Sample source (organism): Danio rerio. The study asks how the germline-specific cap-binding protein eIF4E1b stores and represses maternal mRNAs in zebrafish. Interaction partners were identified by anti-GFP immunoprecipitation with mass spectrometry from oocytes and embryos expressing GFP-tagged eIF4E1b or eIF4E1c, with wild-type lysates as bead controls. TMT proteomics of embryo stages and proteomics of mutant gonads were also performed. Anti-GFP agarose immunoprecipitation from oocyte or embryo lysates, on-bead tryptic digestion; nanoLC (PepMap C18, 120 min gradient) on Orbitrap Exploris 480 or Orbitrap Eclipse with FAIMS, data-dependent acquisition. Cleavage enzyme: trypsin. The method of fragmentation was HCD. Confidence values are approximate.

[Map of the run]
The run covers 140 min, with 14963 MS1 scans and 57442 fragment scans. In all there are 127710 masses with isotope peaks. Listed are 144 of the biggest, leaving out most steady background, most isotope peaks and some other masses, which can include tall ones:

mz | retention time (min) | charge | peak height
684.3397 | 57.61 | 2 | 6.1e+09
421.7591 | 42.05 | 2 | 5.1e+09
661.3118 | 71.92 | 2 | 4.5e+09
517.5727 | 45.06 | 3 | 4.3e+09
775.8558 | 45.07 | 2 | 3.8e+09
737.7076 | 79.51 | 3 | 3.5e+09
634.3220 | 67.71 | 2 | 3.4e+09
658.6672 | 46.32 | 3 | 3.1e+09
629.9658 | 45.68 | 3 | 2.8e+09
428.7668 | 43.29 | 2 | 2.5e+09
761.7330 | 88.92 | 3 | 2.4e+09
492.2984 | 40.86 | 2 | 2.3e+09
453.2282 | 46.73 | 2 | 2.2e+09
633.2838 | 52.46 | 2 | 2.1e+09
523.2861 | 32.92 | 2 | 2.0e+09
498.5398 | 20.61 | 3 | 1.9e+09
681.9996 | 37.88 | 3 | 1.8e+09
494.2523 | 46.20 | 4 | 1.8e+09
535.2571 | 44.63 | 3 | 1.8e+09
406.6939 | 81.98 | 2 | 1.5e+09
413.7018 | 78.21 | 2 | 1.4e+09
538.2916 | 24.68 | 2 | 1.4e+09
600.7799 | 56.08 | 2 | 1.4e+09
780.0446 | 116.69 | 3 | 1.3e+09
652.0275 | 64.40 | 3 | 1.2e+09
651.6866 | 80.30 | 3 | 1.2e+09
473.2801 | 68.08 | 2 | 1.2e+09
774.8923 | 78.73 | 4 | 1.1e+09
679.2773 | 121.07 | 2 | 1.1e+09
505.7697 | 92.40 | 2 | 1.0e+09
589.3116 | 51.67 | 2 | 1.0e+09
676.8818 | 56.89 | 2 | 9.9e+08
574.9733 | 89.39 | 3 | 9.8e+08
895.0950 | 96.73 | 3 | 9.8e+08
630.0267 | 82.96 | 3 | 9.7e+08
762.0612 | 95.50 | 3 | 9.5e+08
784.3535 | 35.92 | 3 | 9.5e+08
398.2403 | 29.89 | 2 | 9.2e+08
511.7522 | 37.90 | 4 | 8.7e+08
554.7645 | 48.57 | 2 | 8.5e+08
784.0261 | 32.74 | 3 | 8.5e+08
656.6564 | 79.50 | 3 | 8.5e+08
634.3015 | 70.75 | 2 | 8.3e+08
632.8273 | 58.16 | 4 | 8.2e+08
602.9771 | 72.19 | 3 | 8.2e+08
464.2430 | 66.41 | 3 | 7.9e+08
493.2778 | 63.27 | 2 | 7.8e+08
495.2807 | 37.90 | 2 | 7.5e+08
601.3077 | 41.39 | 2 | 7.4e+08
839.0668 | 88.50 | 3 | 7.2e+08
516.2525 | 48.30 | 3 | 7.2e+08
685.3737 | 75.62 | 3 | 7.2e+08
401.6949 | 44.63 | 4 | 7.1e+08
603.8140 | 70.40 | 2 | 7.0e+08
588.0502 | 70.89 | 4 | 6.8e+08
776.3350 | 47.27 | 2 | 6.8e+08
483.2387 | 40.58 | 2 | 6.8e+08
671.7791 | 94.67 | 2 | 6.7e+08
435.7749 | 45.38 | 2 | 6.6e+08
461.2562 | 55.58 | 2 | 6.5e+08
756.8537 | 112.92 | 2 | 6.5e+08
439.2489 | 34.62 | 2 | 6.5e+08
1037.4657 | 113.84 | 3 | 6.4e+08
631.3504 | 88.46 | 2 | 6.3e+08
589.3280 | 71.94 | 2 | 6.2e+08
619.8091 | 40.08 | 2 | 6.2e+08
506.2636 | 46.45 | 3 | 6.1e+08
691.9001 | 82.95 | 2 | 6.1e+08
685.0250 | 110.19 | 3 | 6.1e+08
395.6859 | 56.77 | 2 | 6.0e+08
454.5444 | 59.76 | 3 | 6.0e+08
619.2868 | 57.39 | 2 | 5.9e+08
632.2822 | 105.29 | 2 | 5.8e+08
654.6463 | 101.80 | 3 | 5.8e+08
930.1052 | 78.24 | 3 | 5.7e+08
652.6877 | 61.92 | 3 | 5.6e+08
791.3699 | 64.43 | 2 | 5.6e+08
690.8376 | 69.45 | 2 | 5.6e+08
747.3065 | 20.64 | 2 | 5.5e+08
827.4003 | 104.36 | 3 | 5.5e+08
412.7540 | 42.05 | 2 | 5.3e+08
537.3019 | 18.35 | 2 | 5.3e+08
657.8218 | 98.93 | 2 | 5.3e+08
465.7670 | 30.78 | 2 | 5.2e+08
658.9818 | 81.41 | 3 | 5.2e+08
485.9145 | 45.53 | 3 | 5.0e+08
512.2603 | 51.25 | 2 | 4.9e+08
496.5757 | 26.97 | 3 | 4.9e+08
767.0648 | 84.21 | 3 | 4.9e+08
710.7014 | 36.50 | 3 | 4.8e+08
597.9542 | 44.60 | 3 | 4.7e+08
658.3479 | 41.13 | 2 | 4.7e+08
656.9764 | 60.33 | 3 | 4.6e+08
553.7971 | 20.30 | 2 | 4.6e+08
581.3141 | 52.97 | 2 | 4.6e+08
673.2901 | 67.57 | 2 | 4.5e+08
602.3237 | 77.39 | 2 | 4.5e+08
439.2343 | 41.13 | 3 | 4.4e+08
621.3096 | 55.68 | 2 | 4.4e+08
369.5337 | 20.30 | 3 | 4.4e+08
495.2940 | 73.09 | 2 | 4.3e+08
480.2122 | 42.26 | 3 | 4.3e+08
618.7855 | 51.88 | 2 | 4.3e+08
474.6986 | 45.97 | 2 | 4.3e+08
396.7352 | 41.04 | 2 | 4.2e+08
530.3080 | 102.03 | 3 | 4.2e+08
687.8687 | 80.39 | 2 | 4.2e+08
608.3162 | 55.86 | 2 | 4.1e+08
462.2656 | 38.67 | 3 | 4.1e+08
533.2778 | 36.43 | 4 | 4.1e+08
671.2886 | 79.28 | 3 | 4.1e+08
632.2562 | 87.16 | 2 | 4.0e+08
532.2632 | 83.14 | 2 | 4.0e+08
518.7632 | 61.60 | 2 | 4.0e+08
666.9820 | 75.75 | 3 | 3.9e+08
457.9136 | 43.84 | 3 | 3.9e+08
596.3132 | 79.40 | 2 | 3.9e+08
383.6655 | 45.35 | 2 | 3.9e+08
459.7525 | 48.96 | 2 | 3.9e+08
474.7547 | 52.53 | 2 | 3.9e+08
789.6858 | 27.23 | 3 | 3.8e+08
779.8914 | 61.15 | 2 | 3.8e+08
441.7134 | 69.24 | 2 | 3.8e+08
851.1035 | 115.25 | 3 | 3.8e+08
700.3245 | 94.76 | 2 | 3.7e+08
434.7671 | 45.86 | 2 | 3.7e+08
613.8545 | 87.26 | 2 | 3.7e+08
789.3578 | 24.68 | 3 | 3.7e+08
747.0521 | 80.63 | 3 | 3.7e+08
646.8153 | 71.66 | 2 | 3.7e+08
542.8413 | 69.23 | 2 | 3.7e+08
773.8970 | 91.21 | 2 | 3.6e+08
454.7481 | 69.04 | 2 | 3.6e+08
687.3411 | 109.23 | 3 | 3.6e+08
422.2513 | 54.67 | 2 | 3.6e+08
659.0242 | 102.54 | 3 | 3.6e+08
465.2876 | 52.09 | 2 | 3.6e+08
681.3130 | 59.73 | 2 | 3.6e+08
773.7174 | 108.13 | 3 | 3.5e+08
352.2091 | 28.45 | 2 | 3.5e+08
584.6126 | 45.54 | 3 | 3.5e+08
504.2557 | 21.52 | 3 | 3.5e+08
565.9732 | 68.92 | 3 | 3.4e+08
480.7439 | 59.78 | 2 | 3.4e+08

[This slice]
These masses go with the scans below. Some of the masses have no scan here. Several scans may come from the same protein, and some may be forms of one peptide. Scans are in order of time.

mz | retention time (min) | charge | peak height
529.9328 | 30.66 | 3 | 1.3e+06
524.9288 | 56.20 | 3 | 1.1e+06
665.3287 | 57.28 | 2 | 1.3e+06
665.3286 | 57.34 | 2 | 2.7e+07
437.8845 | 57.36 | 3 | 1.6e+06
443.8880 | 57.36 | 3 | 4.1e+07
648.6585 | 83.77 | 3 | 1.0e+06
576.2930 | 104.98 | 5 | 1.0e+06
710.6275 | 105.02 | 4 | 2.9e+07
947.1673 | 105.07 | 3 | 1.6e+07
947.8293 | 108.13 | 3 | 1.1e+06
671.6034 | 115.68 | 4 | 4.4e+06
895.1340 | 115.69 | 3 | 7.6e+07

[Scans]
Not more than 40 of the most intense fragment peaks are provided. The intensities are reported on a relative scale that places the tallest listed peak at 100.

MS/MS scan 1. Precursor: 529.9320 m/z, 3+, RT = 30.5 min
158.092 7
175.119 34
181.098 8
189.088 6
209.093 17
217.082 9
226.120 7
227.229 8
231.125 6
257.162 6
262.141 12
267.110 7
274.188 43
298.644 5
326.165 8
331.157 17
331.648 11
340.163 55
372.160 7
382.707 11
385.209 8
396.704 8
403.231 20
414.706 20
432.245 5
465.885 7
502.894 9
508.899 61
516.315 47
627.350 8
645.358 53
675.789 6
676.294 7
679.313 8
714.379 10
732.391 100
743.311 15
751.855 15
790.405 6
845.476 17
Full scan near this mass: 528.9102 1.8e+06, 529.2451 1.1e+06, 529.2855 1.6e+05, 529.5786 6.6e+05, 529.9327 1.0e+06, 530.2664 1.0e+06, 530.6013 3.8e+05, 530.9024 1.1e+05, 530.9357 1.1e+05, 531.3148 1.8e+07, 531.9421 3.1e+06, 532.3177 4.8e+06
Likeliest peptide: NKHESM[Oxidation]ISELEVR
Confidence: 0.99
Peaks accounted for: y1 +R 175.119, y2 +V 274.188, y3 +E 403.231, y4 +L 516.315, y5 +E 645.358, y6 +S 732.391, y7 +I 845.476, b5++ 298.644, b6 +M[Oxidation] 743.311, b6++ 372.160, y1-NH3 158.092, y2-NH3 257.162, y5-H2O 627.350, y6-H2O 714.379, b2-NH3 226.120, b6-CH4SO 679.313, int(ES-CO) 189.088, int(ES) 217.082, int(HE) 267.110

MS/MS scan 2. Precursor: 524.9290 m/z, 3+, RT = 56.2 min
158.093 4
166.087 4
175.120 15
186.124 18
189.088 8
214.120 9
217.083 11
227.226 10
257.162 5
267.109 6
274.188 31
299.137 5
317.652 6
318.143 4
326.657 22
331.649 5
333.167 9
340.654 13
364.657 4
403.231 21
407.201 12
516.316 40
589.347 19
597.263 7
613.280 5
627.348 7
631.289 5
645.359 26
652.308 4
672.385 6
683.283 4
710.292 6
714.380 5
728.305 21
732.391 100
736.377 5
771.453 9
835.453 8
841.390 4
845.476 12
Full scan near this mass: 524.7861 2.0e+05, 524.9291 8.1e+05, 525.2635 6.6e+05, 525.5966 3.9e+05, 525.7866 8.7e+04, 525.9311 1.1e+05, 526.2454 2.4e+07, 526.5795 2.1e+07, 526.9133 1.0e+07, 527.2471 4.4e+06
Against scan 1, this peptide measures about 15.01 Da lighter. The peaks in common include that scan's y1, y2, y3, y4, y5, y6 and y7. Moved by the same mass, divided by the ion's charge: scan 1's b6 to 728.305, b6++ to 364.657.
Likeliest peptide: N[Deamidated]KHESMISELEVR
Confidence: 0.70
Peaks accounted for: y1 +R 175.120, y2 +V 274.188, y3 +E 403.231, y4 +L 516.316, y5 +E 645.359, y6 +S 732.391, y7 +I 845.476, b5 597.263, b5++ 299.137, b6 +M 728.305, b6++ 364.657, b7 +I 841.390, y1-NH3 158.093, y2-NH3 257.162, y5-H2O 627.348, y6-H2O 714.380, b6-H2O 710.292, int(ES-CO) 189.088, int(ES) 217.083, int(HE) 267.109

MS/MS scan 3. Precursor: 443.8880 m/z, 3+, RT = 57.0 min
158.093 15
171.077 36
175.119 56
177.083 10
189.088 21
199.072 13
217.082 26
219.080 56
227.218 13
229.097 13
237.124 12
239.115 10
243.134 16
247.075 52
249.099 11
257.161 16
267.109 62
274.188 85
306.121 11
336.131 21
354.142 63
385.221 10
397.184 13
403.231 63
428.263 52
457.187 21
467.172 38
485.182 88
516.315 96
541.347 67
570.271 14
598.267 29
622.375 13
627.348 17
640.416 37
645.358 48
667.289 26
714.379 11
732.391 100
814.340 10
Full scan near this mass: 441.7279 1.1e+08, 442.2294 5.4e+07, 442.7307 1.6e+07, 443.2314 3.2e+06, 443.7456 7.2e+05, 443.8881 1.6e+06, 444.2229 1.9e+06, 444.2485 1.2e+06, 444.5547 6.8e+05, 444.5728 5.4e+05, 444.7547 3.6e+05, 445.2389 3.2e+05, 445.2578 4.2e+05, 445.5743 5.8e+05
Against scan 1, the neutral mass is about 258.13 Da lighter. The peaks in common include that scan's y1, y2, y3, y4, y5 and y6. Shifted by that mass: scan 1's b6 to 485.182 (b4 here).
Likeliest peptide: HESMISELEVR
Confidence: 0.99
Peaks accounted for: y1 +R 175.119, y2 +V 274.188, y3 +E 403.231, y4 +L 516.315, y5 +E 645.358, y6 +S 732.391, b2 +HE 267.109, b3 +S 354.142, b4 +M 485.182, b5 +I 598.267, b7 +SE 814.340, y1-NH3 158.093, y2-NH3 257.161, y3-H2O 385.221, y5-H2O 627.348, y6-H2O 714.379, b2-H2O 249.099, b3-H2O 336.131, b4-H2O 467.172, b6-H2O 667.289, a2 239.115, a4 457.187, a5 570.271, int(ES-CO) 189.088, int(ES-H2O) 199.072, int(ES) 217.082, int(SM) 219.080, int(EL) 243.134

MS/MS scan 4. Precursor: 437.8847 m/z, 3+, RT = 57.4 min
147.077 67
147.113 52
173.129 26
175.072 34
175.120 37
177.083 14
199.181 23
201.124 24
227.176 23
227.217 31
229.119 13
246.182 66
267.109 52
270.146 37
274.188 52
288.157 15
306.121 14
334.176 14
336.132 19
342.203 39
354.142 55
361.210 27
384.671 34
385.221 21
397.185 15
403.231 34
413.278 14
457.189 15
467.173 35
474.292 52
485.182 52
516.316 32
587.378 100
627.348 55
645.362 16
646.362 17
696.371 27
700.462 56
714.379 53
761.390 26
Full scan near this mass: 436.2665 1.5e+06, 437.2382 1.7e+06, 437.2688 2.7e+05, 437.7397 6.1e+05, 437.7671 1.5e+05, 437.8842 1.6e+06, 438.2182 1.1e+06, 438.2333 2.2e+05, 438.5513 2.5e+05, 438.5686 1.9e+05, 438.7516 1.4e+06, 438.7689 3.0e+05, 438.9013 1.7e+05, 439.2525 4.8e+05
Relative to scan 3, the neutral mass is about 18.01 Da lighter. The peaks in common include that scan's b2, b3, b4, y1, y2, y3, y4 and y5. Shifted by that mass: scan 3's y6 to 714.379.
Likeliest peptide: HESMIS[Dehydrated]ELEVR
Confidence: 0.60
Could also be: HESMISE[Dehydrated]LEVR (0.30)
Peaks accounted for, assuming the first: y1 +R 175.120, y2 +V 274.188, y3 +E 403.231, y4 +L 516.316, y5 +E 645.362, y6 +S[Dehydrated] 714.379, b2 +HE 267.109, b3 +S 354.142, b4 +M 485.182, y3-H2O 385.221, y5-H2O 627.348, y6-H2O 696.371, b3-H2O 336.132, b4-H2O 467.173, a4 457.189, int(LEV) 342.203

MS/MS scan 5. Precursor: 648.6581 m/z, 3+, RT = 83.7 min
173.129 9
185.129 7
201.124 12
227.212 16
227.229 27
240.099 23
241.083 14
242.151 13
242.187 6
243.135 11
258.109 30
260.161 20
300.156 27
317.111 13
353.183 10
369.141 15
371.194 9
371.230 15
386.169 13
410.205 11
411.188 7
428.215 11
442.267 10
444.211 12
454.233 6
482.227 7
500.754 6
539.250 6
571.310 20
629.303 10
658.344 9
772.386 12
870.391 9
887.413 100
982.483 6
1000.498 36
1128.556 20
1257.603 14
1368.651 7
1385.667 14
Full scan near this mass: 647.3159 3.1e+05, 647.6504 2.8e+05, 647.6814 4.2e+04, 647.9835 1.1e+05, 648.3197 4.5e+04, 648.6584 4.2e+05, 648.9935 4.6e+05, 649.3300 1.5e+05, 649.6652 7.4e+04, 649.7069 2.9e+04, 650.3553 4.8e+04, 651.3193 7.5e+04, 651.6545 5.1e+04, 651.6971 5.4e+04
Likeliest peptide: KLEAESNDLQEQIADLQ
Confidence: 0.99
Peaks accounted for: y2 +LQ 260.161, b2 +KL 242.187, b3 +E 371.230, b4 +A 442.267, b5 +E 571.310, b6 +S 658.344, b7 +N 772.386, b8 +D 887.413, b8++ 444.211, b9 +L 1000.498, b9++ 500.754, b10 +Q 1128.556, b11 +E 1257.603, b11++ 629.303, b12 +Q 1385.667, y2-H2O 242.151, y2-NH3 243.135, y4-H2O 428.215, b8-NH3 870.391, b9-H2O 982.483, int(IA) 185.129, int(QE-H2O) 240.099, int(QE) 258.109, int(IAD) 300.156, int(SND) 317.111, int(LQE-H2O) 353.183, int(LQE) 371.194, int(QEQ) 386.169

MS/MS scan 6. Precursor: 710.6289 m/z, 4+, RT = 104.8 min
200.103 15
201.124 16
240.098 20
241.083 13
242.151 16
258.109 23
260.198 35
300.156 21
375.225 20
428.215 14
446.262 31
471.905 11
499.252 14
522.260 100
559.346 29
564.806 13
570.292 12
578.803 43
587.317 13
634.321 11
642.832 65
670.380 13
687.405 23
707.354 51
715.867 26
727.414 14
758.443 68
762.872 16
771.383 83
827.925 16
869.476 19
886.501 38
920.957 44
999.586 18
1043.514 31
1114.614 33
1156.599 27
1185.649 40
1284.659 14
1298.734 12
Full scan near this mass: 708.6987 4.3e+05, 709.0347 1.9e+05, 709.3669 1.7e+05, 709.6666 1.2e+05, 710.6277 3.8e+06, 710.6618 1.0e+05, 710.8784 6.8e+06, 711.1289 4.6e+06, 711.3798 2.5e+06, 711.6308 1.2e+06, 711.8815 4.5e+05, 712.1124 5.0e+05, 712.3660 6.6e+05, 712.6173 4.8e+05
Likeliest peptide: RKLEAESNDLQEQIADLQAQIADLK
Confidence: 0.99
Peaks accounted for: y2 +LK 260.198, y3 +D 375.225, y4 +A 446.262, y5 +I 559.346, y6 +Q 687.405, y7 +A 758.443, y8 +Q 886.501, y9 +L 999.586, y10 +D 1114.614, y11 +A 1185.649, y12 +I 1298.734, b6 727.414, b9 +SND 1043.514, b9++ 522.260, b10 +L 1156.599, b10++ 578.803, b11 +Q 1284.659, b11++ 642.832, b12++ +E 707.354, b12+++ 471.905, b13++ +Q 771.383, b14++ +I 827.925, b16++ +AD 920.957, y6-NH3 670.380, y8-NH3 869.476, b10-NH3++ 570.292, b11-NH3++ 634.321, b13-NH3++ 762.872, int(QA) 200.103, int(QE-H2O) 240.098, int(LQ) 242.151, int(QE) 258.109, int(IAD) 300.156, int(QIAD) 428.215, int(LQEQ) 499.252

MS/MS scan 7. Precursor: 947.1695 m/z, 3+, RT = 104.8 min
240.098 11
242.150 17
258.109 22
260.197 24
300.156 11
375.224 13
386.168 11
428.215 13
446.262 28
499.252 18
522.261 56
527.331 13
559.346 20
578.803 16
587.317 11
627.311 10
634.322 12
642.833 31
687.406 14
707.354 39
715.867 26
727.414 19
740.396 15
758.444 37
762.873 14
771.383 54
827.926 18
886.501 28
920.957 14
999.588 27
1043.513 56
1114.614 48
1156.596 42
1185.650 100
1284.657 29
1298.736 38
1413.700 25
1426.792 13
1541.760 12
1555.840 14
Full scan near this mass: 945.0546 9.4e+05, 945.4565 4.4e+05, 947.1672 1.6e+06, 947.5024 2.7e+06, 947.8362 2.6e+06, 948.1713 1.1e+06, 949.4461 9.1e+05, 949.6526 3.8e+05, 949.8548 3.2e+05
Same neutral mass as scan 6, in a different charge state and at about the same time. Shared peaks include that scan's y5, y6, y7, y8, y9, y10, y11 and y12.
Likeliest peptide: RKLEAESNDLQEQIADLQAQIADLK
Confidence: 0.99
Peaks accounted for: y2 +LK 260.197, y3 +D 375.224, y4 +A 446.262, y5 +I 559.346, y6 +Q 687.406, y7 +A 758.444, y8 +Q 886.501, y9 +L 999.588, y10 +D 1114.614, y11 +A 1185.650, y12 +I 1298.736, y13 +Q 1426.792, y14 +E 1555.840, b4 527.331, b6 +AE 727.414, b9 +SND 1043.513, b9++ 522.261, b10 +L 1156.596, b10++ 578.803, b11 +Q 1284.657, b11++ 642.833, b12 +E 1413.700, b12++ 707.354, b13 +Q 1541.760, b13++ 771.383, b14++ +I 827.926, b16++ +AD 920.957, b11-NH3++ 634.322, b13-NH3++ 762.873, int(QE-H2O) 240.098, int(LQ) 242.150, int(QE) 258.109, int(IAD) 300.156, int(QEQ) 386.168, int(QIAD) 428.215, int(LQEQ) 499.252

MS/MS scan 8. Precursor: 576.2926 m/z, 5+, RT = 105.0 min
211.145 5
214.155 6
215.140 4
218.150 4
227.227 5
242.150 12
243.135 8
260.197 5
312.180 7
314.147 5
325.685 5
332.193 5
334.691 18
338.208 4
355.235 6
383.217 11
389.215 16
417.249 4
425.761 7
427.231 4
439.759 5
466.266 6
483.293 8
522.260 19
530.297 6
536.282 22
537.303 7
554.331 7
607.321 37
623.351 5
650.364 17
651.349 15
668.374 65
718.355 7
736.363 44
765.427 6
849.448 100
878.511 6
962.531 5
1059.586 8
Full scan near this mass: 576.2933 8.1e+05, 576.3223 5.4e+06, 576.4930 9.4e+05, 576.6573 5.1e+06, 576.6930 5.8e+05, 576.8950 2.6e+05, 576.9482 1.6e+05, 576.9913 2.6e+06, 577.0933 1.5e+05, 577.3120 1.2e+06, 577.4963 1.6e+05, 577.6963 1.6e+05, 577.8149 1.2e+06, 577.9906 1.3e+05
Likeliest peptide: no peptide assigned

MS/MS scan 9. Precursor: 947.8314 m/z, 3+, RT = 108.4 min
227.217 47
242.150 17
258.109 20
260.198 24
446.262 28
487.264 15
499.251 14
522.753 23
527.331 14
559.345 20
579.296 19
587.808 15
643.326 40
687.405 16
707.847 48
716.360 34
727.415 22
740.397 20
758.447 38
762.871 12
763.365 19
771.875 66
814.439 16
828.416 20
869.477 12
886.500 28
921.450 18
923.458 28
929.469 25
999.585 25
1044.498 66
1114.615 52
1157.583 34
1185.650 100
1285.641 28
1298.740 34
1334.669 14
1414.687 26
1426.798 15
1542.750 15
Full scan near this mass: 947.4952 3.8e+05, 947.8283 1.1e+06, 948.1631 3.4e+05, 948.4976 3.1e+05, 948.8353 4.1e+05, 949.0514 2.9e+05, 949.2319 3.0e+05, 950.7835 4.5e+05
Likeliest peptide: RKLEAESN[Deamidated]DLQEQIADLQAQIADLK isolated at M+1
Confidence: 0.90
Peaks accounted for: y2 +LK 260.198, y4 +AD 446.262, y5 +I 559.345, y6 +Q 687.405, y7 +A 758.447, y8 +Q 886.500, y9 +L 999.585, y10 +D 1114.615, y11 +A 1185.650, y12 +I 1298.740, y13 +Q 1426.798, b4 527.331, b6 +AE 727.415, b7 +S 814.439, b8 +N[Deamidated] 929.469, b9 +D 1044.498, b9++ 522.753, b10 +L 1157.583, b10++ 579.296, b11 +Q 1285.641, b11++ 643.326, b12 +E 1414.687, b12++ 707.847, b13 +Q 1542.750, b13++ 771.875, b14++ +I 828.416, b16++ +AD 921.450, y8-NH3 869.477, b13-H2O++ 762.871, b13-NH3++ 763.365, int(LQ) 242.150, int(QE) 258.109, int(LQEQ) 499.251

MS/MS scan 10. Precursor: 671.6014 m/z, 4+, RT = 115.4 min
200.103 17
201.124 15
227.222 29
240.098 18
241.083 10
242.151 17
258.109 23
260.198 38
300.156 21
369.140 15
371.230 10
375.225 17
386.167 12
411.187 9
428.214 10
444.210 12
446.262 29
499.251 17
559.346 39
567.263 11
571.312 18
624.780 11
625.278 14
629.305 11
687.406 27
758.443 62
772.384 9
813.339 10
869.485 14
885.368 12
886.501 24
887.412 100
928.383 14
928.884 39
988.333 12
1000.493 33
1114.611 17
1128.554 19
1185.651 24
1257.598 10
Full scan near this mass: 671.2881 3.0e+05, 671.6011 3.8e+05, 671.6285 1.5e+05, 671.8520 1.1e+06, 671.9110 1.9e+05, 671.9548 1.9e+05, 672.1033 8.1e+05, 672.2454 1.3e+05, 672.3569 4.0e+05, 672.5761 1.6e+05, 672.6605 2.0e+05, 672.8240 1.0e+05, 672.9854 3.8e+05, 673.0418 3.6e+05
Relative to scan 6, the neutral mass is about 156.11 Da lighter. The peaks in common include scan 6's y3, y4, y5, y6, y7, y8, y10 and y11. Shifted by that mass, divided by the ion's charge: scan 6's b6 to 571.312 (b5 here), b9 to 887.412 (b8 here), b9++ to 444.210 (b8++ here), b10 to 1000.493 (b9 here), b11 to 1128.554 (b10 here).
Likeliest peptide: KLEAESNDLQEQIADLQAQIADLK
Confidence: 0.99
Peaks accounted for: y2 +LK 260.198, y3 +D 375.225, y4 +A 446.262, y5 +I 559.346, y6 +Q 687.406, y7 +A 758.443, y8 +Q 886.501, y10 +DL 1114.611, y11 +A 1185.651, b3 +KLE 371.230, b5 +AE 571.312, b7 +SN 772.384, b8 +D 887.412, b8++ 444.210, b9 +L 1000.493, b10 +Q 1128.554, b11 +E 1257.598, b11++ 629.305, int(QA) 200.103, int(QE-H2O) 240.098, int(LQ) 242.151, int(QE) 258.109, int(IAD) 300.156, int(QEQ) 386.167, int(QIAD) 428.214, int(LQEQ) 499.251

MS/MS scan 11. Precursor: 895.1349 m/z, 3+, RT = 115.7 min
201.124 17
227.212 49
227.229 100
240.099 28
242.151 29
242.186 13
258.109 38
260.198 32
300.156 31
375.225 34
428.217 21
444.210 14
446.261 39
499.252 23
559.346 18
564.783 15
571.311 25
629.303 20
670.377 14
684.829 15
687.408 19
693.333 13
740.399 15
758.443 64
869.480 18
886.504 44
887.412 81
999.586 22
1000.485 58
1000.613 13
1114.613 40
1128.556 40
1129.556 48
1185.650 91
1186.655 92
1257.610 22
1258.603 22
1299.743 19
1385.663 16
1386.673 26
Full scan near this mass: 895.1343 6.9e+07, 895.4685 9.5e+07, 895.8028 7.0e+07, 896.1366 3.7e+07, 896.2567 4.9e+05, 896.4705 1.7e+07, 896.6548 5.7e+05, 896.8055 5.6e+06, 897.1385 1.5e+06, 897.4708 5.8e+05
Same neutral mass as scan 10, in a different charge state and at about the same time. Shared peaks include scan 10's y3, y4, y5, y6, y7, y8, y10 and y11.
Likeliest peptide: KLEAESNDLQEQIADLQAQIADLK
Confidence: 0.99
Peaks accounted for: y2 +LK 260.198, y3 +D 375.225, y4 +A 446.261, y5 +I 559.346, y6 +Q 687.408, y7 +A 758.443, y8 +Q 886.504, y9 +L 999.586, y10 +D 1114.613, y11 +A 1185.650, b2 +KL 242.186, b5 +EAE 571.311, b8 +SND 887.412, b8++ 444.210, b10 +LQ 1128.556, b10++ 564.783, b11 +E 1257.610, b11++ 629.303, b12 +Q 1385.663, b12++ 693.333, y6-NH3 670.377, y8-NH3 869.480, int(QE-H2O) 240.099, int(LQ) 242.151, int(QE) 258.109, int(IAD) 300.156, int(QIAD) 428.217, int(LQEQ) 499.252, b10 isotope 1129.556, y11 isotope 1186.655, b11 isotope 1258.603, b12 isotope 1386.673

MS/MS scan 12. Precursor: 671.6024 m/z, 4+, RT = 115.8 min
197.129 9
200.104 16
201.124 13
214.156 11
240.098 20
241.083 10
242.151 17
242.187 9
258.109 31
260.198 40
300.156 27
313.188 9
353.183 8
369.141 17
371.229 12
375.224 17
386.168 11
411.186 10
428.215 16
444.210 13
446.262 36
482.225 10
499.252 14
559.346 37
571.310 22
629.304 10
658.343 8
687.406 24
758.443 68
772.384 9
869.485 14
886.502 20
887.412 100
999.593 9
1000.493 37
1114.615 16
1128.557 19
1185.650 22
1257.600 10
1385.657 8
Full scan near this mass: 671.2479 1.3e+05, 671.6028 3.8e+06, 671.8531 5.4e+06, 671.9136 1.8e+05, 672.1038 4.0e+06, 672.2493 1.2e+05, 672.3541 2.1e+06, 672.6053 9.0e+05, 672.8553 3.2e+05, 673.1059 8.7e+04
Same neutral mass as scan 11, at another charge and at about the same time. Recurring here: scan 11's y4, y5, y6, y7, y8, y9, y10 and y11.
Likeliest peptide: KLEAESNDLQEQIADLQAQIADLK
Confidence: 0.99
Peaks accounted for: y2 +LK 260.198, y3 +D 375.224, y4 +A 446.262, y5 +I 559.346, y6 +Q 687.406, y7 +A 758.443, y8 +Q 886.502, y9 +L 999.593, y10 +D 1114.615, y11 +A 1185.650, b2 +KL 242.187, b3 +E 371.229, b5 +AE 571.310, b6 +S 658.343, b7 +N 772.384, b8 +D 887.412, b8++ 444.210, b9 +L 1000.493, b10 +Q 1128.557, b11 +E 1257.600, b11++ 629.304, b12 +Q 1385.657, int(QA) 200.104, int(LQ-CO) 214.156, int(QE-H2O) 240.098, int(LQ) 242.151, int(QE) 258.109, int(IAD) 300.156, int(QIA) 313.188, int(QEQ) 386.168, int(QIAD) 428.215, int(LQEQ) 499.252

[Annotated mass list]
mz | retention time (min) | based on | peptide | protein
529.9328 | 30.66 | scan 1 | NKHESM[Oxidation]ISELEVR | myh11a
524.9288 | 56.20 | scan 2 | N[Deamidated]KHESMISELEVR (uncertain) | myh11a, if the peptide is right
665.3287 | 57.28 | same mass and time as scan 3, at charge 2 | HESMISELEVR | myh11a
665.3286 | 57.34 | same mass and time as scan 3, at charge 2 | HESMISELEVR | myh11a
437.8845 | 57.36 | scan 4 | HESMIS[Dehydrated]ELEVR (site uncertain) | myh11a
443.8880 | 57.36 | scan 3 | HESMISELEVR | myh11a
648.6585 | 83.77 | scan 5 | KLEAESNDLQEQIADLQ | myh11a
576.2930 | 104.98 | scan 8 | unknown | -
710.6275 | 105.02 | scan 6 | RKLEAESNDLQEQIADLQAQIADLK | myh11a
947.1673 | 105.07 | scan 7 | RKLEAESNDLQEQIADLQAQIADLK | myh11a
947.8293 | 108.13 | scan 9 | RKLEAESN[Deamidated]DLQEQIADLQAQIADLK isolated at M+1 | myh11a
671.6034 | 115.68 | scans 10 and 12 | KLEAESNDLQEQIADLQAQIADLK | myh11a
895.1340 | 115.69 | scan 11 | KLEAESNDLQEQIADLQAQIADLK | myh11a

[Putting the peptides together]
- Scans 1, 3, 4, 5, 6, 7, 9, 10, 11 and 12: 5 peptides of Myosin-11a isoform X1 (myh11a, A0A8M9QFE6). These scans cover residues 1037-1049 and 1065-1089 of its 1983 residues. Scan 2 may belong here too.